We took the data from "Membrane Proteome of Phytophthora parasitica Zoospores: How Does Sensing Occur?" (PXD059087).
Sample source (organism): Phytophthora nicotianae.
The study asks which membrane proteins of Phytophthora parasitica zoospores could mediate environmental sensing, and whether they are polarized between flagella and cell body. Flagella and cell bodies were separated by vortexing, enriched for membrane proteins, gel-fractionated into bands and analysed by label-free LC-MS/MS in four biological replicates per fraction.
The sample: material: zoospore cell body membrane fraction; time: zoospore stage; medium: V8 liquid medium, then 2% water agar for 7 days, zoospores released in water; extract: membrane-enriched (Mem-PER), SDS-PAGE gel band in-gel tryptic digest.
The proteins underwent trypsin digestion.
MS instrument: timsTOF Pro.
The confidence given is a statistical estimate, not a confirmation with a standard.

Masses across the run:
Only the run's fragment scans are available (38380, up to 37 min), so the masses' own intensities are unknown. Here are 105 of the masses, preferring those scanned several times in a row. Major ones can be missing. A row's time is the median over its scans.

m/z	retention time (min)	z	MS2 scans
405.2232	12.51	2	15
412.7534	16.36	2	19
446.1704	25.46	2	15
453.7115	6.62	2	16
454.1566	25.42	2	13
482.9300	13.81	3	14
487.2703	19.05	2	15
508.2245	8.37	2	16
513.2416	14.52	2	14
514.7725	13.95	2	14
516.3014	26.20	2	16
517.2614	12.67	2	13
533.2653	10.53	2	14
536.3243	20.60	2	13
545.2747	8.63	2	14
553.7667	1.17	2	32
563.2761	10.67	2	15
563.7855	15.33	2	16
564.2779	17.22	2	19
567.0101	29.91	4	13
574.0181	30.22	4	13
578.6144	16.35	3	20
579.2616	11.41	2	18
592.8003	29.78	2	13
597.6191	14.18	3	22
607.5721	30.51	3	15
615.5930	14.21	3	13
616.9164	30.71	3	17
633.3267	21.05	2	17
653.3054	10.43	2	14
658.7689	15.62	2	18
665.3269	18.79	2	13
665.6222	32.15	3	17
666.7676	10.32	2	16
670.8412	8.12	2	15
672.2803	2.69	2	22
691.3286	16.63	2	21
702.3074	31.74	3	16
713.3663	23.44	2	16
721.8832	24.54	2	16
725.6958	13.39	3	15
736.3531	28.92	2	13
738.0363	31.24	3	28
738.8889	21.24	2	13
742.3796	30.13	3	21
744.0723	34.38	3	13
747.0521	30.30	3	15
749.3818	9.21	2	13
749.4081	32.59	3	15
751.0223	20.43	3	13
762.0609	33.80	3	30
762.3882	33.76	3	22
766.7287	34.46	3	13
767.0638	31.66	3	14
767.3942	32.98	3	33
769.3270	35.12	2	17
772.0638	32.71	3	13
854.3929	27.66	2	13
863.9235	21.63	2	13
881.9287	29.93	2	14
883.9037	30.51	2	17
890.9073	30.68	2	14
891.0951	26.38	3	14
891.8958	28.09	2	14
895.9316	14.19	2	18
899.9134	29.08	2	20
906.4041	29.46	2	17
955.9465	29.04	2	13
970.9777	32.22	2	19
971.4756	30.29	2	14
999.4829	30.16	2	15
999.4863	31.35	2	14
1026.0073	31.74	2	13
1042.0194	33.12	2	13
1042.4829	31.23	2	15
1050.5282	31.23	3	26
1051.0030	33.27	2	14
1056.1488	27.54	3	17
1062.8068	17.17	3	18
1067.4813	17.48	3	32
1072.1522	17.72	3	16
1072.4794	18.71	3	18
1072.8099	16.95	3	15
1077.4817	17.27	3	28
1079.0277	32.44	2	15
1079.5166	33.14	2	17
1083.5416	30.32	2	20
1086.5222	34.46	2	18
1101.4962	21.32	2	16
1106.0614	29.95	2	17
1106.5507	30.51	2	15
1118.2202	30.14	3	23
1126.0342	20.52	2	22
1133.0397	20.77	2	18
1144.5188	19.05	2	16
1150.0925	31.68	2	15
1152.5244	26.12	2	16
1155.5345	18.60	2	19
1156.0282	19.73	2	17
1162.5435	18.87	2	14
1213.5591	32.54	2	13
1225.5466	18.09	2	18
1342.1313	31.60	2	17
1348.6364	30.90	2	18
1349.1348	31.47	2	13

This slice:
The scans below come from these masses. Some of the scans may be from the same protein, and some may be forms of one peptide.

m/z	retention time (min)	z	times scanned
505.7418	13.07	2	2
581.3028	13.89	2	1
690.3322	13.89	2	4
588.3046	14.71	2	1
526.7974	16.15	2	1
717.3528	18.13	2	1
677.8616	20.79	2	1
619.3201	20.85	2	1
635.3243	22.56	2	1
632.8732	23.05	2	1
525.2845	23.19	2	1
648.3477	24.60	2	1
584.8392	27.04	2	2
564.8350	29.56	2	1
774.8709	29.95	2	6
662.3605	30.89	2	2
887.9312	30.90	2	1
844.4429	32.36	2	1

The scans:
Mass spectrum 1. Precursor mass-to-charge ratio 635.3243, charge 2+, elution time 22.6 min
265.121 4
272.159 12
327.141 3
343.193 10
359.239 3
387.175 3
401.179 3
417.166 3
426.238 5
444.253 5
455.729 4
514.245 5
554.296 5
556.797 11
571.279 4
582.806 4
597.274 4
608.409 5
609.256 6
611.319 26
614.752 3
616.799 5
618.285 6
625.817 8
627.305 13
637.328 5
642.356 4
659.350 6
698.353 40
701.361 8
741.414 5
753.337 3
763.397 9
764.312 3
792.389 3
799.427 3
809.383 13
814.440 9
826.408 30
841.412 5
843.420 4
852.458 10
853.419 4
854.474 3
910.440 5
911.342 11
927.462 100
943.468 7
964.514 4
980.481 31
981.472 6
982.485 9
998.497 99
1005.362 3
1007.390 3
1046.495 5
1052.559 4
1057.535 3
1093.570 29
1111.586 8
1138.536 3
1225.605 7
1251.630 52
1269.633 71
Peptide call: SALATQSPFGYK, near certain
From: Titin (L915_15094, W2G9Z1)
Assigned peaks:
265.121 4 unknown
272.159 12 b(3)
327.141 3 unknown
343.193 10 b(4)
359.239 3 unknown
387.175 3 unknown
401.179 3 unknown
417.166 3 unknown
426.238 5 b(5)-H2O
444.253 5 b(5)
455.729 4 unknown
514.245 5 unknown
554.296 5 b(6)-H2O
556.797 11 unknown
571.279 4 unknown
582.806 4 y(11)-H2O^2
597.274 4 unknown
608.409 5 unknown
609.256 6 unknown
611.319 26 y(5)
614.752 3 unknown
616.799 5 unknown
618.285 6 unknown
625.817 8 unknown
627.305 13 unknown
637.328 5 unknown
642.356 4 unknown
659.350 6 unknown
698.353 40 y(6)
701.361 8 unknown
741.414 5 unknown
753.337 3 unknown
763.397 9 unknown
764.312 3 unknown
792.389 3 unknown
799.427 3 unknown
809.383 13 y(7)-NH3
814.440 9 unknown
826.408 30 y(7)
841.412 5 unknown
843.420 4 unknown
852.458 10 unknown
853.419 4 unknown
854.474 3 unknown
910.440 5 y(8)-NH3
911.342 11 unknown
927.462 100 y(8)
943.468 7 b(10)-NH3
964.514 4 unknown
980.481 31 y(9)-H2O
981.472 6 y(9)-NH3
982.485 9 unknown
998.497 99 y(9)
1005.362 3 unknown
1007.390 3 unknown
1046.495 5 unknown
1052.559 4 unknown
1057.535 3 unknown
1093.570 29 y(10)-H2O
1111.586 8 y(10)
1138.536 3 unknown
1225.605 7 unknown
1251.630 52 unknown
1269.633 71 unknown

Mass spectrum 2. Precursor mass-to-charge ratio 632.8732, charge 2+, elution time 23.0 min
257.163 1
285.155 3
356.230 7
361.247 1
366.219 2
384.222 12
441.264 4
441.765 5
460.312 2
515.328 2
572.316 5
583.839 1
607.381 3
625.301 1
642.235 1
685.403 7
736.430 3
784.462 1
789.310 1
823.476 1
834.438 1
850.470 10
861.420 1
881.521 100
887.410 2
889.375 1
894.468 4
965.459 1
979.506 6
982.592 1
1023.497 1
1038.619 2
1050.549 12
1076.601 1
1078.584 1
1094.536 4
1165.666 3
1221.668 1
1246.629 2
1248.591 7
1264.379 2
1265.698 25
Peptide call: VGAGVPVLTQPAR, near certain
From: Titin (L915_15094, W2G9Z1)
Assigned peaks:
257.163 1 a(4)
285.155 3 b(4)
356.230 7 a(5)
361.247 1 unknown
366.219 2 b(5)-H2O
384.222 12 b(5)
441.264 4 y(8)^2
441.765 5 unknown
460.312 2 unknown
515.328 2 unknown
572.316 5 y(5)
583.839 1 unknown
607.381 3 unknown
625.301 1 unknown
642.235 1 unknown
685.403 7 y(6)
736.430 3 unknown
784.462 1 y(7)
789.310 1 unknown
823.476 1 unknown
834.438 1 unknown
850.470 10 unknown
861.420 1 unknown
881.521 100 y(8)
887.410 2 unknown
889.375 1 unknown
894.468 4 unknown
965.459 1 unknown
979.506 6 unknown
982.592 1 unknown
1023.497 1 unknown
1038.619 2 unknown
1050.549 12 unknown
1076.601 1 unknown
1078.584 1 unknown
1094.536 4 unknown
1165.666 3 y(12)
1221.668 1 unknown
1246.629 2 unknown
1248.591 7 unknown
1264.379 2 unknown
1265.698 25 unknown
Likely co-fragmented peptide: TNAENEFVTIK (2+, m/z 633.32): y(3) 361.247, y(4) 460.312, y(5) 607.381, y(7) 850.470, y(8) 979.506, y(9) 1050.549

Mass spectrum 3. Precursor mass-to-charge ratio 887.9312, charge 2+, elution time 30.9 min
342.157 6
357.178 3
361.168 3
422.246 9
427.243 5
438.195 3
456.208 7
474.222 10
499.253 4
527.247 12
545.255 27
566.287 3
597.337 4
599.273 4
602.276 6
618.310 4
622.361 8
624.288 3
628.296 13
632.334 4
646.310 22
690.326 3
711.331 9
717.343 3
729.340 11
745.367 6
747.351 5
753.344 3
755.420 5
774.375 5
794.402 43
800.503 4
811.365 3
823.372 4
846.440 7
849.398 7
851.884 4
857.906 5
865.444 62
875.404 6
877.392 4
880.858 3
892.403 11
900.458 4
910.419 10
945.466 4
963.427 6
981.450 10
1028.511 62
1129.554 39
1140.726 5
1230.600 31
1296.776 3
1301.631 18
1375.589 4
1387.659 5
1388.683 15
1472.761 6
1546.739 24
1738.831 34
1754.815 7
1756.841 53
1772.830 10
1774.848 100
Peptide call: DLGTSATTYAGDTVFGAK, near certain
From: Titin (L915_15094, W2G9Z1)
Assigned peaks:
342.157 6 unknown
357.178 3 unknown
361.168 3 unknown
422.246 9 y(4)
427.243 5 unknown
438.195 3 unknown
456.208 7 b(5)-H2O
474.222 10 b(5)
499.253 4 unknown
527.247 12 b(6)-H2O
545.255 27 b(6)
566.287 3 unknown
597.337 4 unknown
599.273 4 unknown
602.276 6 unknown
618.310 4 a(7)
622.361 8 y(6)
624.288 3 unknown
628.296 13 b(7)-H2O
632.334 4 unknown
646.310 22 b(7)
690.326 3 unknown
711.331 9 unknown
717.343 3 unknown
729.340 11 b(8)-H2O
745.367 6 y(15)^2
747.351 5 b(8)
753.344 3 unknown
755.420 5 unknown
774.375 5 unknown
794.402 43 y(8)
800.503 4 unknown
811.365 3 unknown
823.372 4 unknown
846.440 7 unknown
849.398 7 unknown
851.884 4 unknown
857.906 5 unknown
865.444 62 y(9)
875.404 6 unknown
877.392 4 unknown
880.858 3 unknown
892.403 11 b(9)-H2O
900.458 4 unknown
910.419 10 b(9)
945.466 4 unknown
963.427 6 b(10)-H2O
981.450 10 b(10)
1028.511 62 y(10)
1129.554 39 y(11)
1140.726 5 unknown
1230.600 31 y(12)
1296.776 3 unknown
1301.631 18 y(13)
1375.589 4 unknown
1387.659 5 unknown
1388.683 15 y(14)
1472.761 6 unknown
1546.739 24 y(16)
1738.831 34 unknown
1754.815 7 unknown
1756.841 53 unknown
1772.830 10 unknown
1774.848 100 p

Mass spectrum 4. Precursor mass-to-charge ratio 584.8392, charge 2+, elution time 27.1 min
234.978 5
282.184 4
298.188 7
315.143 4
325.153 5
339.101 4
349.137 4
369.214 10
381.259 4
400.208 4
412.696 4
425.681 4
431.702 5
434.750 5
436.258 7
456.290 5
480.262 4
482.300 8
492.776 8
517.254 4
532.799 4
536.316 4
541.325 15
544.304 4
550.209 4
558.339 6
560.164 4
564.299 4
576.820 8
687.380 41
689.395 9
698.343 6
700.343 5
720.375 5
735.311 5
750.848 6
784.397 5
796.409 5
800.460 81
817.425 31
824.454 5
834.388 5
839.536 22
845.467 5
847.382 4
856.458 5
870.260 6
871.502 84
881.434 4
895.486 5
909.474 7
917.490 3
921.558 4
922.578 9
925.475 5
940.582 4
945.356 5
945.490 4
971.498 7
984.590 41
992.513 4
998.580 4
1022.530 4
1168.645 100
Peptide call: SPLALENVAVR, near certain
From: Titin (L915_15094, W2G9Z1)
Assigned peaks:
234.978 5 unknown
282.184 4 internal-PLA
298.188 7 unknown
315.143 4 unknown
325.153 5 unknown
339.101 4 unknown
349.137 4 unknown
369.214 10 b(4)
381.259 4 unknown
400.208 4 unknown
412.696 4 unknown
425.681 4 unknown
431.702 5 unknown
434.750 5 unknown
436.258 7 y(8)^2
456.290 5 unknown
480.262 4 unknown
482.300 8 b(5)
492.776 8 unknown
517.254 4 unknown
532.799 4 unknown
536.316 4 unknown
541.325 15 y(10)^2
544.304 4 unknown
550.209 4 unknown
558.339 6 y(5)
560.164 4 unknown
564.299 4 unknown
576.820 8 unknown
687.380 41 y(6)
689.395 9 unknown
698.343 6 unknown
700.343 5 unknown
720.375 5 unknown
735.311 5 unknown
750.848 6 unknown
784.397 5 unknown
796.409 5 unknown
800.460 81 y(7)
817.425 31 unknown
824.454 5 b(8)
834.388 5 unknown
839.536 22 unknown
845.467 5 unknown
847.382 4 unknown
856.458 5 unknown
870.260 6 unknown
871.502 84 y(8)
881.434 4 unknown
895.486 5 b(9)
909.474 7 unknown
917.490 3 unknown
921.558 4 unknown
922.578 9 unknown
925.475 5 unknown
940.582 4 unknown
945.356 5 unknown
945.490 4 unknown
971.498 7 unknown
984.590 41 y(9)
992.513 4 unknown
998.580 4 unknown
1022.530 4 unknown
1168.645 100 unknown

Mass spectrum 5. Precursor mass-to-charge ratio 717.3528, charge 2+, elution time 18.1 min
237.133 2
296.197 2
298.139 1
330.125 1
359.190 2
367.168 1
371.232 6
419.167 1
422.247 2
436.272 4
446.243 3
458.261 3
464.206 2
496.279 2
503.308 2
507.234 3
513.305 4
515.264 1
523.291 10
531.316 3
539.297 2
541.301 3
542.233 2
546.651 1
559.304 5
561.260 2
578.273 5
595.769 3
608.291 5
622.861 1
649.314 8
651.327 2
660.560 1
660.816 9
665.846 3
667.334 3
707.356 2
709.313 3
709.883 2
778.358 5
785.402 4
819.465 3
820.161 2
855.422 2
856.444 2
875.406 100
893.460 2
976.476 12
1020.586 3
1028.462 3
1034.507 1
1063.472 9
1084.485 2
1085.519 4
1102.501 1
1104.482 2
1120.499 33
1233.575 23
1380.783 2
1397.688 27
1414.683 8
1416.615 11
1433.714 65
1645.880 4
Peptide call: ISIGSTPEAAATC[Carbamidomethyl]R, near certain
From: Titin (L915_15094, W2G9Z1)
Assigned peaks:
237.133 2 unknown
296.197 2 b(3)-H2O
298.139 1 internal-PEA
330.125 1 unknown
359.190 2 internal-IGST
367.168 1 unknown
371.232 6 b(4)
419.167 1 y(3)-NH3
422.247 2 unknown
436.272 4 unknown
446.243 3 unknown
458.261 3 b(5)
464.206 2 unknown
496.279 2 unknown
503.308 2 unknown
507.234 3 y(4)
513.305 4 unknown
515.264 1 unknown
523.291 10 unknown
531.316 3 a(6)
539.297 2 unknown
541.301 3 b(6)-H2O
542.233 2 unknown
546.651 1 unknown
559.304 5 b(6)
561.260 2 unknown
578.273 5 y(5)
595.769 3 unknown
608.291 5 y(12)-H2O^2
622.861 1 unknown
649.314 8 y(6)
651.327 2 unknown
660.560 1 unknown
660.816 9 y(13)^2
665.846 3 unknown
667.334 3 unknown
707.356 2 unknown
709.313 3 unknown
709.883 2 unknown
778.358 5 y(7)
785.402 4 b(8)
819.465 3 unknown
820.161 2 unknown
855.422 2 unknown
856.444 2 b(9)
875.406 100 y(8)
893.460 2 unknown
976.476 12 unknown
1020.586 3 unknown
1028.462 3 unknown
1034.507 1 unknown
1063.472 9 y(10)
1084.485 2 unknown
1085.519 4 unknown
1102.501 1 y(11)-H2O
1104.482 2 unknown
1120.499 33 y(11)
1233.575 23 y(12)
1380.783 2 unknown
1397.688 27 unknown
1414.683 8 unknown
1416.615 11 unknown
1433.714 65 p
1645.880 4 unknown

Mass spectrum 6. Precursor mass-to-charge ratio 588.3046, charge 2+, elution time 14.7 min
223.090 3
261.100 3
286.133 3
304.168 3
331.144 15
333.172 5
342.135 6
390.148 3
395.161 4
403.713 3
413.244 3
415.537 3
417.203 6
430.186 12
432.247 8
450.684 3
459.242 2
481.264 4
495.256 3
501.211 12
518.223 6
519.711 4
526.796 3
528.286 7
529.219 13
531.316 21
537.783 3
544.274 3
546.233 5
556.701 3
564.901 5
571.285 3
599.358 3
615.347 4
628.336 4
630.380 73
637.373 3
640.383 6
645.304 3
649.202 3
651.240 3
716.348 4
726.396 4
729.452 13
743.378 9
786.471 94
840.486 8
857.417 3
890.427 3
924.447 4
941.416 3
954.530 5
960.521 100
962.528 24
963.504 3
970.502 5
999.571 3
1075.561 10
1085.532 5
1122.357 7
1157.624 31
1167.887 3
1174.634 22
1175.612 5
Peptide call: TNC[Propionamide]GVVVVDAK, very likely
From: Titin (L915_15094, W2G9Z1)
Assigned peaks:
223.090 3 unknown
261.100 3 unknown
286.133 3 unknown
304.168 3 unknown
331.144 15 internal-C[Propionamide]GV
333.172 5 y(3)
342.135 6 unknown
390.148 3 b(3)
395.161 4 unknown
403.713 3 unknown
413.244 3 unknown
415.537 3 unknown
417.203 6 unknown
430.186 12 unknown
432.247 8 y(4)
450.684 3 unknown
459.242 2 unknown
481.264 4 unknown
495.256 3 unknown
501.211 12 unknown
518.223 6 unknown
519.711 4 unknown
526.796 3 unknown
528.286 7 unknown
529.219 13 unknown
531.316 21 y(5)
537.783 3 y(10)^2
544.274 3 unknown
546.233 5 b(5)
556.701 3 unknown
564.901 5 unknown
571.285 3 unknown
599.358 3 unknown
615.347 4 unknown
628.336 4 unknown
630.380 73 y(6)
637.373 3 unknown
640.383 6 unknown
645.304 3 b(6)
649.202 3 unknown
651.240 3 unknown
716.348 4 unknown
726.396 4 unknown
729.452 13 y(7)
743.378 9 unknown
786.471 94 y(8)
840.486 8 unknown
857.417 3 unknown
890.427 3 unknown
924.447 4 unknown
941.416 3 unknown
954.530 5 unknown
960.521 100 y(9)
962.528 24 unknown
963.504 3 unknown
970.502 5 unknown
999.571 3 unknown
1075.561 10 unknown
1085.532 5 unknown
1122.357 7 unknown
1157.624 31 unknown
1167.887 3 unknown
1174.634 22 unknown
1175.612 5 p

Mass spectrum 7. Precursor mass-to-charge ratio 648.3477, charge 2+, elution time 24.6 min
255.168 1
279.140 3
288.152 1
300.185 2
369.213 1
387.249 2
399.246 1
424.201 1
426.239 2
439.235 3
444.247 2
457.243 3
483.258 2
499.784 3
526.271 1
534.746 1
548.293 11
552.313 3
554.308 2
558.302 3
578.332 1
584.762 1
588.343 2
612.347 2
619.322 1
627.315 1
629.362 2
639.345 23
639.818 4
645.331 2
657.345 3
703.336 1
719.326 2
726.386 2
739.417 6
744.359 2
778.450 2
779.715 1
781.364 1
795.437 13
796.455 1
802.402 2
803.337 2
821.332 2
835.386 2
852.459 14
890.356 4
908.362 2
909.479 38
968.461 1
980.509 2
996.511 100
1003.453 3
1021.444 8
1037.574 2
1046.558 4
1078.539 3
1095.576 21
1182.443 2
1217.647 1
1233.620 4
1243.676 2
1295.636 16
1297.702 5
Peptide call: SLVSGGGVSIYTR, near certain
From: Titin (L915_15094, W2G9Z1)
Assigned peaks:
255.168 1 unknown
279.140 3 unknown
288.152 1 unknown
300.185 2 unknown
369.213 1 b(4)-H2O
387.249 2 unknown
399.246 1 unknown
424.201 1 unknown
426.239 2 b(5)-H2O
439.235 3 y(3)
444.247 2 b(5)
457.243 3 unknown
483.258 2 b(6)-H2O
499.784 3 unknown
526.271 1 unknown
534.746 1 unknown
548.293 11 y(11)^2
552.313 3 y(4)
554.308 2 unknown
558.302 3 unknown
578.332 1 unknown
584.762 1 unknown
588.343 2 unknown
612.347 2 unknown
619.322 1 unknown
627.315 1 unknown
629.362 2 unknown
639.345 23 y(5)
639.818 4 unknown
645.331 2 unknown
657.345 3 unknown
703.336 1 unknown
719.326 2 unknown
726.386 2 b(9)-H2O
739.417 6 unknown
744.359 2 unknown
778.450 2 unknown
779.715 1 unknown
781.364 1 unknown
795.437 13 y(7)
796.455 1 unknown
802.402 2 unknown
803.337 2 unknown
821.332 2 unknown
835.386 2 unknown
852.459 14 y(8)
890.356 4 unknown
908.362 2 unknown
909.479 38 y(9)
968.461 1 unknown
980.509 2 unknown
996.511 100 y(10)
1003.453 3 unknown
1021.444 8 unknown
1037.574 2 unknown
1046.558 4 unknown
1078.539 3 unknown
1095.576 21 y(11)
1182.443 2 unknown
1217.647 1 unknown
1233.620 4 unknown
1243.676 2 unknown
1295.636 16 unknown
1297.702 5 unknown

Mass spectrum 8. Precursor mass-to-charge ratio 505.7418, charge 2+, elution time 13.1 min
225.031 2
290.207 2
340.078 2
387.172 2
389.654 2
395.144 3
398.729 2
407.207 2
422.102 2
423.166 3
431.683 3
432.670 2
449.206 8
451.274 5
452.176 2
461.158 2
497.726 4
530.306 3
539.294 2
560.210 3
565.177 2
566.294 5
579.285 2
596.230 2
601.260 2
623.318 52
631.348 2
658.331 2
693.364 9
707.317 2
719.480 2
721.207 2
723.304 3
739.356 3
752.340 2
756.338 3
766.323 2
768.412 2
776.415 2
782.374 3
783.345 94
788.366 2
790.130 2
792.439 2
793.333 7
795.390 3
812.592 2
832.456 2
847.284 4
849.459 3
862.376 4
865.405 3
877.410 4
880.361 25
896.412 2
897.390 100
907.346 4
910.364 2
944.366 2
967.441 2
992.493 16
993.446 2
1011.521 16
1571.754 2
Peptide call: INC[Carbamidomethyl]GDYIR, near certain
From: Titin (L915_15094, W2G9Z1)
Assigned peaks:
225.031 2 unknown
290.207 2 unknown
340.078 2 unknown
387.172 2 unknown
389.654 2 unknown
395.144 3 unknown
398.729 2 unknown
407.207 2 unknown
422.102 2 unknown
423.166 3 unknown
431.683 3 unknown
432.670 2 unknown
449.206 8 y(7)^2
451.274 5 y(3)
452.176 2 unknown
461.158 2 unknown
497.726 4 unknown
530.306 3 unknown
539.294 2 unknown
560.210 3 b(5)
565.177 2 unknown
566.294 5 y(4)
579.285 2 unknown
596.230 2 unknown
601.260 2 unknown
623.318 52 y(5)
631.348 2 unknown
658.331 2 unknown
693.364 9 unknown
707.317 2 unknown
719.480 2 unknown
721.207 2 unknown
723.304 3 unknown
739.356 3 unknown
752.340 2 unknown
756.338 3 unknown
766.323 2 y(6)-NH3
768.412 2 unknown
776.415 2 unknown
782.374 3 unknown
783.345 94 y(6)
788.366 2 unknown
790.130 2 unknown
792.439 2 unknown
793.333 7 unknown
795.390 3 unknown
812.592 2 unknown
832.456 2 unknown
847.284 4 unknown
849.459 3 unknown
862.376 4 unknown
865.405 3 unknown
877.410 4 unknown
880.361 25 y(7)-NH3
896.412 2 unknown
897.390 100 y(7)
907.346 4 unknown
910.364 2 unknown
944.366 2 unknown
967.441 2 unknown
992.493 16 unknown
993.446 2 unknown
1011.521 16 unknown
1571.754 2 unknown

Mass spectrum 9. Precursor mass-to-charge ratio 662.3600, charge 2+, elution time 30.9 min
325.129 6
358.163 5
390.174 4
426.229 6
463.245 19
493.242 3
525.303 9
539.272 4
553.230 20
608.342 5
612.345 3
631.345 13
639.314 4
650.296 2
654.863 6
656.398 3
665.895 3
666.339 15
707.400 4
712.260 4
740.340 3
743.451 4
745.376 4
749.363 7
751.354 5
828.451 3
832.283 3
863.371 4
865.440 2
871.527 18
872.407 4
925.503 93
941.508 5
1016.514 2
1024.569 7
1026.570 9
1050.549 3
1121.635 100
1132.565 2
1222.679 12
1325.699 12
Peptide call: TTPVPYEYIIK, near certain
From: Titin (L915_15094, W2G9Z1)
Assigned peaks:
325.129 6 unknown
358.163 5 unknown
390.174 4 unknown
426.229 6 unknown
463.245 19 unknown
493.242 3 unknown
525.303 9 unknown
539.272 4 unknown
553.230 20 internal-PYEY
608.342 5 unknown
612.345 3 unknown
631.345 13 unknown
639.314 4 unknown
650.296 2 unknown
654.863 6 unknown
656.398 3 unknown
665.895 3 unknown
666.339 15 unknown
707.400 4 unknown
712.260 4 unknown
740.340 3 unknown
743.451 4 unknown
745.376 4 unknown
749.363 7 unknown
751.354 5 unknown
828.451 3 y(6)
832.283 3 unknown
863.371 4 unknown
865.440 2 unknown
871.527 18 unknown
872.407 4 unknown
925.503 93 y(7)
941.508 5 unknown
1016.514 2 unknown
1024.569 7 y(8)
1026.570 9 unknown
1050.549 3 unknown
1121.635 100 y(9)
1132.565 2 unknown
1222.679 12 y(10)
1325.699 12 unknown

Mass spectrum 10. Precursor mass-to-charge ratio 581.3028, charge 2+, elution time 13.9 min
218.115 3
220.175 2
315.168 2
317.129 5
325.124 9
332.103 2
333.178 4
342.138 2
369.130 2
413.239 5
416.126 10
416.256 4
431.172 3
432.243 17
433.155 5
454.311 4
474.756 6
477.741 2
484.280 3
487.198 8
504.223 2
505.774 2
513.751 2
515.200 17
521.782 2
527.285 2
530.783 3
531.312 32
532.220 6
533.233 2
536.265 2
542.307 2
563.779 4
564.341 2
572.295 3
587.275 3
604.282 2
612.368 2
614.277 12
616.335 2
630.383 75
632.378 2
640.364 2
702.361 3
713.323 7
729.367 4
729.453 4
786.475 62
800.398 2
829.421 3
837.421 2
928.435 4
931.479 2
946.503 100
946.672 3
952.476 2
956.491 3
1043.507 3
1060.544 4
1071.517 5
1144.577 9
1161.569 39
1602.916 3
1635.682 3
Compared with scan 6, the neutral mass is about 14.00 Da lighter. Shared peaks include scan 6's y(3), y(4), y(5), y(6), y(7) and y(8). Moved by the same mass, divided by the ion's charge: scan 6's b(5) to 532.220, y(9) to 946.503, y(10)^2 to 530.783.
Peptide call: TNC[Carbamidomethyl]GVVVVDAK, near certain
From: Titin (L915_15094, W2G9Z1)
Assigned peaks:
218.115 3 unknown
220.175 2 unknown
315.168 2 y(3)-H2O
317.129 5 internal-C[Carbamidomethyl]GV
325.124 9 unknown
332.103 2 internal-NC[Carbamidomethyl]G
333.178 4 y(3)
342.138 2 unknown
369.130 2 unknown
413.239 5 internal-VVVD
416.126 10 b(4)-NH3
416.256 4 unknown
431.172 3 internal-NC[Carbamidomethyl]GV
432.243 17 y(4)
433.155 5 b(4)
454.311 4 unknown
474.756 6 unknown
477.741 2 unknown
484.280 3 unknown
487.198 8 unknown
504.223 2 a(5)
505.774 2 unknown
513.751 2 unknown
515.200 17 b(5)-NH3
521.782 2 unknown
527.285 2 unknown
530.783 3 y(10)^2
531.312 32 y(5)
532.220 6 b(5)
533.233 2 unknown
536.265 2 unknown
542.307 2 unknown
563.779 4 unknown
564.341 2 unknown
572.295 3 p-H2O^2
587.275 3 unknown
604.282 2 unknown
612.368 2 y(6)-H2O
614.277 12 unknown
616.335 2 unknown
630.383 75 y(6)
632.378 2 unknown
640.364 2 unknown
702.361 3 unknown
713.323 7 b(7)-NH3
729.367 4 unknown
729.453 4 y(7)
786.475 62 y(8)
800.398 2 unknown
829.421 3 b(8)
837.421 2 unknown
928.435 4 unknown
931.479 2 unknown
946.503 100 y(9)
946.672 3 unknown
952.476 2 unknown
956.491 3 unknown
1043.507 3 y(10)-NH3
1060.544 4 y(10)
1071.517 5 unknown
1144.577 9 unknown
1161.569 39 unknown
1602.916 3 unknown
1635.682 3 unknown

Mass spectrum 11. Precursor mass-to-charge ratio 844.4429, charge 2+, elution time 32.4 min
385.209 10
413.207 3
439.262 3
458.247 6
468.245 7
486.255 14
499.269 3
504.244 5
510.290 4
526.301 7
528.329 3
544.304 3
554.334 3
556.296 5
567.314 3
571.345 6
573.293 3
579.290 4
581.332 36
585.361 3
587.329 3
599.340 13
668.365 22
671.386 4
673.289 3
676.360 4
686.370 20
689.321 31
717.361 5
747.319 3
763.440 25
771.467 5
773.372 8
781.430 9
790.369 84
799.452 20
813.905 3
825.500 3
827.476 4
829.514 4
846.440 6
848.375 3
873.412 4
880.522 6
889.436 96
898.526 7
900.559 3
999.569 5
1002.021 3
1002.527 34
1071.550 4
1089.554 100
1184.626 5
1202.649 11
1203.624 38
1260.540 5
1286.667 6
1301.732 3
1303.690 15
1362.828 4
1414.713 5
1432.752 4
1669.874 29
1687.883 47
Peptide call: AALETLSIVTNADVDR, near certain
From: Titin (L915_15094, W2G9Z1)
Assigned peaks:
385.209 10 b(4)
413.207 3 unknown
439.262 3 unknown
458.247 6 unknown
468.245 7 b(5)-H2O
486.255 14 b(5)
499.269 3 unknown
504.244 5 y(4)
510.290 4 unknown
526.301 7 unknown
528.329 3 unknown
544.304 3 unknown
554.334 3 unknown
556.296 5 unknown
567.314 3 unknown
571.345 6 a(6)
573.293 3 unknown
579.290 4 unknown
581.332 36 b(6)-H2O
585.361 3 unknown
587.329 3 unknown
599.340 13 b(6)
668.365 22 b(7)-H2O
671.386 4 unknown
673.289 3 unknown
676.360 4 unknown
686.370 20 b(7)
689.321 31 y(6)
717.361 5 unknown
747.319 3 unknown
763.440 25 unknown
771.467 5 unknown
773.372 8 unknown
781.430 9 unknown
790.369 84 y(7)
799.452 20 b(8)
813.905 3 unknown
825.500 3 unknown
827.476 4 unknown
829.514 4 unknown
846.440 6 unknown
848.375 3 unknown
873.412 4 unknown
880.522 6 b(9)-H2O
889.436 96 y(8)
898.526 7 b(9)
900.559 3 unknown
999.569 5 b(10)
1002.021 3 unknown
1002.527 34 y(9)
1071.550 4 y(10)-H2O
1089.554 100 y(10)
1184.626 5 y(11)-H2O
1202.649 11 y(11)
1203.624 38 unknown
1260.540 5 unknown
1286.667 6 y(12)-NH3
1301.732 3 unknown
1303.690 15 y(12)
1362.828 4 unknown
1414.713 5 y(13)-H2O
1432.752 4 y(13)
1669.874 29 unknown
1687.883 47 p

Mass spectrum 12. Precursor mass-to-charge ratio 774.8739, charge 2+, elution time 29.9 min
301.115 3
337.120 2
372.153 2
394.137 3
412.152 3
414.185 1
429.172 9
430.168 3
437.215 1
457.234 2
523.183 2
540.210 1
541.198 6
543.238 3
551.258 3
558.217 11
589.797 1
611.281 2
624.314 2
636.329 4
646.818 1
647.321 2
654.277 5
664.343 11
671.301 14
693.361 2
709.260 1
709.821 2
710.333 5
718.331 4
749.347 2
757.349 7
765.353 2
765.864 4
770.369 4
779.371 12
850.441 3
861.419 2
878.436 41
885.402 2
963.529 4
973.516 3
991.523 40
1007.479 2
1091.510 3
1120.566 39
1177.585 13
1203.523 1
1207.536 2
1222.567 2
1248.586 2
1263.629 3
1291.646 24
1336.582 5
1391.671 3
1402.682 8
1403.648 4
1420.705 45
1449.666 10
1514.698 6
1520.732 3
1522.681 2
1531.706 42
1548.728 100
Peptide call: none found

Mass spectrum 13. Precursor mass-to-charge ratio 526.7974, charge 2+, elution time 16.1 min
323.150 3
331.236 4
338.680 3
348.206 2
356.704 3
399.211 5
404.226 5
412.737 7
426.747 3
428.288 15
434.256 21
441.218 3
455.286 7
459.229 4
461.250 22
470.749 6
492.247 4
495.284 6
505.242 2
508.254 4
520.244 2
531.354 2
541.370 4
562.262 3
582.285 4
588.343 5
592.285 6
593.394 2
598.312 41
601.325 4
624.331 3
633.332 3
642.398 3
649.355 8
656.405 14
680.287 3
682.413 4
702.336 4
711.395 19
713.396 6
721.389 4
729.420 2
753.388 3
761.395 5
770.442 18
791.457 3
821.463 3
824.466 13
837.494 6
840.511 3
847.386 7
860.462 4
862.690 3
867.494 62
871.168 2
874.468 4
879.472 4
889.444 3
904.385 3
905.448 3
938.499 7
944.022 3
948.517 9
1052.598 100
Peptide call: LDLLHGGATR, near certain
From: Titin (L915_15094, W2G9Z1)
Assigned peaks:
323.150 3 unknown
331.236 4 unknown
338.680 3 unknown
348.206 2 unknown
356.704 3 unknown
399.211 5 unknown
404.226 5 y(4)
412.737 7 y(8)^2
426.747 3 unknown
428.288 15 unknown
434.256 21 unknown
441.218 3 unknown
455.286 7 b(4)
459.229 4 unknown
461.250 22 y(5)
470.749 6 unknown
492.247 4 unknown
495.284 6 unknown
505.242 2 unknown
508.254 4 unknown
520.244 2 unknown
531.354 2 unknown
541.370 4 unknown
562.262 3 unknown
582.285 4 unknown
588.343 5 unknown
592.285 6 unknown
593.394 2 unknown
598.312 41 y(6)
601.325 4 unknown
624.331 3 unknown
633.332 3 unknown
642.398 3 unknown
649.355 8 b(6)
656.405 14 unknown
680.287 3 unknown
682.413 4 unknown
702.336 4 unknown
711.395 19 y(7)
713.396 6 unknown
721.389 4 unknown
729.420 2 unknown
753.388 3 unknown
761.395 5 unknown
770.442 18 unknown
791.457 3 unknown
821.463 3 unknown
824.466 13 y(8)
837.494 6 unknown
840.511 3 unknown
847.386 7 unknown
860.462 4 b(9)-H2O
862.690 3 unknown
867.494 62 unknown
871.168 2 unknown
874.468 4 unknown
879.472 4 unknown
889.444 3 unknown
904.385 3 unknown
905.448 3 unknown
938.499 7 unknown
944.022 3 unknown
948.517 9 unknown
1052.598 100 unknown

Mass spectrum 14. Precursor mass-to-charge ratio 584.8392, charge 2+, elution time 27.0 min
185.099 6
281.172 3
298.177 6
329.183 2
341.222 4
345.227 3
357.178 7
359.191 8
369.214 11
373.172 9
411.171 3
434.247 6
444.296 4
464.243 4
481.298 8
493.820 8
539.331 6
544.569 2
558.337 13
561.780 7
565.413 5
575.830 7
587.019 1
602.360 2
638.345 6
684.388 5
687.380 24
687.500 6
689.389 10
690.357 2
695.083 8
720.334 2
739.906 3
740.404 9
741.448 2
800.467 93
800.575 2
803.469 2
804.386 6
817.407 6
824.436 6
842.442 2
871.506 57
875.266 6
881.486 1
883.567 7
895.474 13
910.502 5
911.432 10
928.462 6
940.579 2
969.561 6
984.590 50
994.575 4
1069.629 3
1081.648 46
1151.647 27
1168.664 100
Same precursor as scan 4 and at about the same time. The peaks in common include that scan's b(4), y(5), y(6), y(7), y(8) and y(9).
Peptide call: SPLALENVAVR, near certain
From: Titin (L915_15094, W2G9Z1)
Assigned peaks:
185.099 6 unknown
281.172 3 unknown
298.177 6 b(3)
329.183 2 unknown
341.222 4 a(4)
345.227 3 y(3)
357.178 7 internal-LEN
359.191 8 unknown
369.214 11 b(4)
373.172 9 unknown
411.171 3 unknown
434.247 6 unknown
444.296 4 y(4)
464.243 4 unknown
481.298 8 unknown
493.820 8 unknown
539.331 6 unknown
544.569 2 unknown
558.337 13 y(5)
561.780 7 unknown
565.413 5 unknown
575.830 7 p-H2O^2
587.019 1 unknown
602.360 2 unknown
638.345 6 unknown
684.388 5 unknown
687.380 24 y(6)
687.500 6 unknown
689.389 10 unknown
690.357 2 unknown
695.083 8 unknown
720.334 2 unknown
739.906 3 unknown
740.404 9 unknown
741.448 2 unknown
800.467 93 y(7)
800.575 2 unknown
803.469 2 unknown
804.386 6 unknown
817.407 6 unknown
824.436 6 unknown
842.442 2 unknown
871.506 57 y(8)
875.266 6 unknown
881.486 1 unknown
883.567 7 unknown
895.474 13 unknown
910.502 5 unknown
911.432 10 unknown
928.462 6 unknown
940.579 2 unknown
969.561 6 unknown
984.590 50 y(9)
994.575 4 b(10)
1069.629 3 unknown
1081.648 46 y(10)
1151.647 27 unknown
1168.664 100 unknown

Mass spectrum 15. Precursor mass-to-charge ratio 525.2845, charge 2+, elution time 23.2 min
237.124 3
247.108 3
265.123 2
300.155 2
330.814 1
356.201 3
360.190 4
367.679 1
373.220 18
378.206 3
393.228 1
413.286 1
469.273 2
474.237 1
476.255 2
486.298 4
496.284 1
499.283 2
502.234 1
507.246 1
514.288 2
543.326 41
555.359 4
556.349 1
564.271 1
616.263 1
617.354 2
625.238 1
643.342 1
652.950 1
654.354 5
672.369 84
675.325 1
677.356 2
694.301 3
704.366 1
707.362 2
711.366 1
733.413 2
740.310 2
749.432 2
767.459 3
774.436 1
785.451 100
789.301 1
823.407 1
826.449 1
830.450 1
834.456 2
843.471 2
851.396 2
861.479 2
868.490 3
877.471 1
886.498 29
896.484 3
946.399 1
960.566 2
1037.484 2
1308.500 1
Peptide call: YTLEGLPTR, near certain
From: Titin (L915_15094, W2G9Z1)
Assigned peaks:
237.124 3 a(2)
247.108 3 b(2)-H2O
265.123 2 b(2)
300.155 2 internal-LEG
330.814 1 unknown
356.201 3 unknown
360.190 4 b(3)-H2O
367.679 1 unknown
373.220 18 y(3)
378.206 3 b(3)
393.228 1 y(7)^2
413.286 1 unknown
469.273 2 y(4)-NH3
474.237 1 unknown
476.255 2 unknown
486.298 4 y(4)
496.284 1 unknown
499.283 2 unknown
502.234 1 unknown
507.246 1 b(4)
514.288 2 unknown
543.326 41 y(5)
555.359 4 unknown
556.349 1 unknown
564.271 1 b(5)
616.263 1 unknown
617.354 2 unknown
625.238 1 unknown
643.342 1 unknown
652.950 1 unknown
654.354 5 y(6)-H2O
672.369 84 y(6)
675.325 1 unknown
677.356 2 b(6)
694.301 3 unknown
704.366 1 unknown
707.362 2 unknown
711.366 1 unknown
733.413 2 unknown
740.310 2 unknown
749.432 2 unknown
767.459 3 unknown
774.436 1 unknown
785.451 100 y(7)
789.301 1 unknown
823.407 1 unknown
826.449 1 unknown
830.450 1 unknown
834.456 2 unknown
843.471 2 unknown
851.396 2 unknown
861.479 2 unknown
868.490 3 y(8)-H2O
877.471 1 unknown
886.498 29 y(8)
896.484 3 unknown
946.399 1 unknown
960.566 2 unknown
1037.484 2 unknown
1308.500 1 unknown

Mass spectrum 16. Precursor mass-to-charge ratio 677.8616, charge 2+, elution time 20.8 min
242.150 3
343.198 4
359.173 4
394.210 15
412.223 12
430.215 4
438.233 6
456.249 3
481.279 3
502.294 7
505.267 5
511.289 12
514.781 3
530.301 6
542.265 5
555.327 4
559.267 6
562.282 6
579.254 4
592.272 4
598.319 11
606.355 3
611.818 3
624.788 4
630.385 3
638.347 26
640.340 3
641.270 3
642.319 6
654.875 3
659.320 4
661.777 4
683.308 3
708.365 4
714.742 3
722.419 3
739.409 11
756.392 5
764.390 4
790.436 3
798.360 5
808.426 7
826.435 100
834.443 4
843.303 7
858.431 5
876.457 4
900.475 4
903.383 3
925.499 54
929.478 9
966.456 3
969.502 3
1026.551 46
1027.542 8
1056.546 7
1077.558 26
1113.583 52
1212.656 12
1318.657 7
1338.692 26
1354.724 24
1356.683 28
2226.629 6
Peptide call: AAVSTVSTTVGFSK, near certain
From: CAMK/CAMK1 protein kinase (L914_04823, W2NUF9)
Assigned peaks:
242.150 3 b(3)
343.198 4 unknown
359.173 4 unknown
394.210 15 unknown
412.223 12 b(5)-H2O
430.215 4 unknown
438.233 6 y(4)
456.249 3 unknown
481.279 3 unknown
502.294 7 unknown
505.267 5 y(10)-NH3^2
511.289 12 b(6)-H2O
514.781 3 unknown
530.301 6 unknown
542.265 5 unknown
555.327 4 unknown
559.267 6 unknown
562.282 6 unknown
579.254 4 unknown
592.272 4 unknown
598.319 11 b(7)-H2O
606.355 3 unknown
611.818 3 unknown
624.788 4 unknown
630.385 3 unknown
638.347 26 y(6)
640.340 3 unknown
641.270 3 unknown
642.319 6 unknown
654.875 3 unknown
659.320 4 unknown
661.777 4 unknown
683.308 3 unknown
708.365 4 unknown
714.742 3 unknown
722.419 3 unknown
739.409 11 y(7)
756.392 5 unknown
764.390 4 unknown
790.436 3 unknown
798.360 5 unknown
808.426 7 y(8)-H2O
826.435 100 y(8)
834.443 4 unknown
843.303 7 unknown
858.431 5 unknown
876.457 4 unknown
900.475 4 unknown
903.383 3 unknown
925.499 54 y(9)
929.478 9 unknown
966.456 3 unknown
969.502 3 unknown
1026.551 46 y(10)
1027.542 8 unknown
1056.546 7 unknown
1077.558 26 unknown
1113.583 52 y(11)
1212.656 12 y(12)
1318.657 7 unknown
1338.692 26 unknown
1354.724 24 p
1356.683 28 unknown
2226.629 6 unknown

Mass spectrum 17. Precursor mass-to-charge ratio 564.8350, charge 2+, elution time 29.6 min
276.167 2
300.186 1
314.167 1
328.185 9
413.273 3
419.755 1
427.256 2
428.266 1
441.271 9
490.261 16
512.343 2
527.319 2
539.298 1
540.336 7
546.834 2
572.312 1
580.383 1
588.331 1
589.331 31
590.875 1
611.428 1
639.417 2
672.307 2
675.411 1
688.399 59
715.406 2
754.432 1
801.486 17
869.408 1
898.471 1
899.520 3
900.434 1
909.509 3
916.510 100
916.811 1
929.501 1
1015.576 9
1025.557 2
Peptide call: LVDIVVVDTR, near certain
From: Titin (L915_15094, W2G9Z1)
Assigned peaks:
276.167 2 y(2)
300.186 1 unknown
314.167 1 unknown
328.185 9 b(3)
413.273 3 a(4)
419.755 1 unknown
427.256 2 internal-VDIV
428.266 1 unknown
441.271 9 b(4)
490.261 16 y(4)
512.343 2 a(5)
527.319 2 unknown
539.298 1 unknown
540.336 7 b(5)
546.834 2 unknown
572.312 1 y(5)-NH3
580.383 1 unknown
588.331 1 unknown
589.331 31 y(5)
590.875 1 unknown
611.428 1 unknown
639.417 2 b(6)
672.307 2 unknown
675.411 1 unknown
688.399 59 y(6)
715.406 2 unknown
754.432 1 unknown
801.486 17 y(7)
869.408 1 unknown
898.471 1 unknown
899.520 3 unknown
900.434 1 unknown
909.509 3 unknown
916.510 100 y(8)
916.811 1 unknown
929.501 1 unknown
1015.576 9 y(9)
1025.557 2 unknown

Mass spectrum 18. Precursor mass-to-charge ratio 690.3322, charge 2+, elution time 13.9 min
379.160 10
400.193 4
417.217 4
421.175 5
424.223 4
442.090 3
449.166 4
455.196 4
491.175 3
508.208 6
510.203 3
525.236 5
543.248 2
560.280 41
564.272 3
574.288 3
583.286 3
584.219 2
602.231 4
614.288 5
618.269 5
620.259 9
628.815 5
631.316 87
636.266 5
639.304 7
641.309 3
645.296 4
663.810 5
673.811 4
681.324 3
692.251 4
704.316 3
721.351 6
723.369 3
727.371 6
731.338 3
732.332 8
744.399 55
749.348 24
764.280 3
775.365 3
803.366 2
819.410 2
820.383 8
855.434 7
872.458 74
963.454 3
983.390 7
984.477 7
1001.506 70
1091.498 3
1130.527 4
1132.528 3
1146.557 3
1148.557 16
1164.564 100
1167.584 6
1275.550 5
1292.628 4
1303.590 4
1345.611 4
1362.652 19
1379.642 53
Peptide call: no reliable match

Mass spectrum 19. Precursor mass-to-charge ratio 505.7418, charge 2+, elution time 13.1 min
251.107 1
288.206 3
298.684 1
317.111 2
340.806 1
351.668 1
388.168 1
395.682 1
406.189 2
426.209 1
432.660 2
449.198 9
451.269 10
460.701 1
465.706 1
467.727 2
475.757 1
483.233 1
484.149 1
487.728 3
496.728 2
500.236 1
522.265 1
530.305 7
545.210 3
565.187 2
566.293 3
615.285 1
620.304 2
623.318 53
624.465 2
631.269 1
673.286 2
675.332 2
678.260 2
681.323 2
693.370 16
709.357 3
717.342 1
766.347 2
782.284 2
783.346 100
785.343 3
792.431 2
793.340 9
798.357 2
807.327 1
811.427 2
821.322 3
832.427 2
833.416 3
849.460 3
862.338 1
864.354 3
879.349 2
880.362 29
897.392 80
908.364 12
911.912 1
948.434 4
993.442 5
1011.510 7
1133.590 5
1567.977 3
The same precursor as scan 8 and at about the same time. Shared peaks include scan 8's y(3), y(4), y(5), y(6), y(7) and y(7)^2.
Peptide call: INC[Carbamidomethyl]GDYIR, near certain
From: Titin (L915_15094, W2G9Z1)
Assigned peaks:
251.107 1 unknown
288.206 3 y(2)
298.684 1 unknown
317.111 2 unknown
340.806 1 unknown
351.668 1 unknown
388.168 1 b(3)
395.682 1 unknown
406.189 2 unknown
426.209 1 unknown
432.660 2 unknown
449.198 9 y(7)^2
451.269 10 y(3)
460.701 1 unknown
465.706 1 unknown
467.727 2 unknown
475.757 1 unknown
483.233 1 unknown
484.149 1 unknown
487.728 3 unknown
496.728 2 p-H2O^2
500.236 1 unknown
522.265 1 unknown
530.305 7 unknown
545.210 3 unknown
565.187 2 unknown
566.293 3 y(4)
615.285 1 unknown
620.304 2 unknown
623.318 53 y(5)
624.465 2 unknown
631.269 1 unknown
673.286 2 unknown
675.332 2 unknown
678.260 2 unknown
681.323 2 unknown
693.370 16 unknown
709.357 3 unknown
717.342 1 unknown
766.347 2 unknown
782.284 2 unknown
783.346 100 y(6)
785.343 3 unknown
792.431 2 unknown
793.340 9 unknown
798.357 2 unknown
807.327 1 unknown
811.427 2 unknown
821.322 3 unknown
832.427 2 unknown
833.416 3 unknown
849.460 3 unknown
862.338 1 unknown
864.354 3 unknown
879.349 2 unknown
880.362 29 y(7)-NH3
897.392 80 y(7)
908.364 12 unknown
911.912 1 unknown
948.434 4 unknown
993.442 5 unknown
1011.510 7 unknown
1133.590 5 unknown
1567.977 3 unknown

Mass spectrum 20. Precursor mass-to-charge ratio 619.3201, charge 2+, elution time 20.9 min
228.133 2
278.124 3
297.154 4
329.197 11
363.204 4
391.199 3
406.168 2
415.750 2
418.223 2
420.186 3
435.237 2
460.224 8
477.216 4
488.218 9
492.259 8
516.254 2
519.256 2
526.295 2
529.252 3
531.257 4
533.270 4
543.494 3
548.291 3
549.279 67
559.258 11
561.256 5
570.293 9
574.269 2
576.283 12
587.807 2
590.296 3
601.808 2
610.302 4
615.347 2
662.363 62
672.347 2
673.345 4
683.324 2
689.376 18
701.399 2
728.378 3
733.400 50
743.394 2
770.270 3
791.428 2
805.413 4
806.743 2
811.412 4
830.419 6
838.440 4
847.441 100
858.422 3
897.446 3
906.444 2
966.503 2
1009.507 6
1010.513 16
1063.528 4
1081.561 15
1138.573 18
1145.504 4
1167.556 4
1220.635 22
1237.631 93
Peptide call: VGAYNALGYGPR, near certain
From: Titin (L915_15094, W2G9Z1)
Assigned peaks:
228.133 2 b(3)
278.124 3 unknown
297.154 4 unknown
329.197 11 y(3)
363.204 4 a(4)
391.199 3 b(4)
406.168 2 unknown
415.750 2 unknown
418.223 2 unknown
420.186 3 unknown
435.237 2 unknown
460.224 8 unknown
477.216 4 unknown
488.218 9 b(5)-NH3
492.259 8 y(4)
516.254 2 unknown
519.256 2 unknown
526.295 2 unknown
529.252 3 unknown
531.257 4 unknown
533.270 4 unknown
543.494 3 unknown
548.291 3 unknown
549.279 67 y(5)
559.258 11 b(6)-NH3
561.256 5 unknown
570.293 9 unknown
574.269 2 unknown
576.283 12 b(6)
587.807 2 unknown
590.296 3 unknown
601.808 2 unknown
610.302 4 unknown
615.347 2 unknown
662.363 62 y(6)
672.347 2 b(7)-NH3
673.345 4 unknown
683.324 2 unknown
689.376 18 b(7)
701.399 2 unknown
728.378 3 b(8)-H2O
733.400 50 y(7)
743.394 2 unknown
770.270 3 unknown
791.428 2 unknown
805.413 4 unknown
806.743 2 unknown
811.412 4 unknown
830.419 6 y(8)-NH3
838.440 4 unknown
847.441 100 y(8)
858.422 3 unknown
897.446 3 unknown
906.444 2 unknown
966.503 2 unknown
1009.507 6 unknown
1010.513 16 y(9)
1063.528 4 b(11)
1081.561 15 y(10)
1138.573 18 y(11)
1145.504 4 unknown
1167.556 4 unknown
1220.635 22 unknown
1237.631 93 p

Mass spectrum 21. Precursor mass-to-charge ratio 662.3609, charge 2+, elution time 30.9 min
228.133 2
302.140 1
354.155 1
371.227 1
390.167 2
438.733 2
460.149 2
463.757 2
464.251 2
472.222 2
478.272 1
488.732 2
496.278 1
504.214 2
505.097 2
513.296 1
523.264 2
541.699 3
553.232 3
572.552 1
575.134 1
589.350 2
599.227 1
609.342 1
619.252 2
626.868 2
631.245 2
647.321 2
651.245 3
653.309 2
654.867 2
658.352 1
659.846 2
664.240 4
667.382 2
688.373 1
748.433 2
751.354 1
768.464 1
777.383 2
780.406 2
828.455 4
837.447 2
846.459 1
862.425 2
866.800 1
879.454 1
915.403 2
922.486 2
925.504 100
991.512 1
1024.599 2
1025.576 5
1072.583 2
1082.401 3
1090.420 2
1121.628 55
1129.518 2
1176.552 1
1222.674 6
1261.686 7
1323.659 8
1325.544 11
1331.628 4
Same precursor as scan 9 and at about the same time. The peaks in common include scan 9's y(6), y(7), y(9) and y(10).
Peptide call: TTPVPYEYIIK, likely
From: Titin (L915_15094, W2G9Z1), if the peptide is right
Assigned peaks:
228.133 2 unknown
302.140 1 unknown
354.155 1 unknown
371.227 1 unknown
390.167 2 internal-PYE
438.733 2 unknown
460.149 2 unknown
463.757 2 unknown
464.251 2 unknown
472.222 2 unknown
478.272 1 b(5)-H2O
488.732 2 unknown
496.278 1 b(5)
504.214 2 unknown
505.097 2 unknown
513.296 1 unknown
523.264 2 unknown
541.699 3 unknown
553.232 3 internal-PYEY
572.552 1 unknown
575.134 1 unknown
589.350 2 unknown
599.227 1 unknown
609.342 1 unknown
619.252 2 unknown
626.868 2 unknown
631.245 2 unknown
647.321 2 unknown
651.245 3 unknown
653.309 2 unknown
654.867 2 unknown
658.352 1 unknown
659.846 2 unknown
664.240 4 unknown
667.382 2 unknown
688.373 1 unknown
748.433 2 unknown
751.354 1 unknown
768.464 1 unknown
777.383 2 unknown
780.406 2 unknown
828.455 4 y(6)
837.447 2 unknown
846.459 1 unknown
862.425 2 unknown
866.800 1 unknown
879.454 1 unknown
915.403 2 unknown
922.486 2 unknown
925.504 100 y(7)
991.512 1 unknown
1024.599 2 unknown
1025.576 5 unknown
1072.583 2 unknown
1082.401 3 unknown
1090.420 2 unknown
1121.628 55 y(9)
1129.518 2 unknown
1176.552 1 unknown
1222.674 6 y(10)
1261.686 7 unknown
1323.659 8 unknown
1325.544 11 unknown
1331.628 4 unknown

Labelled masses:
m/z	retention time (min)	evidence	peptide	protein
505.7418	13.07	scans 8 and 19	INC[Carbamidomethyl]GDYIR	Titin (W2G9Z1)
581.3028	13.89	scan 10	TNC[Carbamidomethyl]GVVVVDAK	Titin (W2G9Z1)
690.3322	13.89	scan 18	unknown	-
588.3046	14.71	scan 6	TNC[Propionamide]GVVVVDAK	Titin (W2G9Z1)
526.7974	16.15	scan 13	LDLLHGGATR	Titin (W2G9Z1)
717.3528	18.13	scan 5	ISIGSTPEAAATC[Carbamidomethyl]R	Titin (W2G9Z1)
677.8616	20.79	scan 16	AAVSTVSTTVGFSK	CAMK/CAMK1 protein kinase (W2NUF9)
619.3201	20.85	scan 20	VGAYNALGYGPR	Titin (W2G9Z1)
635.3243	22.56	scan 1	SALATQSPFGYK	Titin (W2G9Z1)
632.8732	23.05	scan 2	VGAGVPVLTQPAR	Titin (W2G9Z1)
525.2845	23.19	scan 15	YTLEGLPTR	Titin (W2G9Z1)
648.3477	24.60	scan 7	SLVSGGGVSIYTR	Titin (W2G9Z1)
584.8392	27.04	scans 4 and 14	SPLALENVAVR	Titin (W2G9Z1)
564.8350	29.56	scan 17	LVDIVVVDTR	Titin (W2G9Z1)
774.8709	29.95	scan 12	unknown	-
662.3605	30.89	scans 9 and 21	TTPVPYEYIIK	Titin (W2G9Z1)
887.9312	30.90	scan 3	DLGTSATTYAGDTVFGAK	Titin (W2G9Z1)
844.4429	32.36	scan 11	AALETLSIVTNADVDR	Titin (W2G9Z1)

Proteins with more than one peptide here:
- Scans 1, 2, 3, 4, 5, 6, 7, 8, 9, 10, 11, 13, 14, 15, 17, 19 and 20: 14 peptides of Titin (L915_15094, W2G9Z1). These scans cover residues 8553-8574, 8586-8597, 8692-8700, 8714-8726, 8883-8900, 9053-9063, 9326-9349, 9454-9461, 9520-9529, 9698-9713, 9773-9785 and 9966-9977 of its 10565 residues. Scan 21 may belong here too.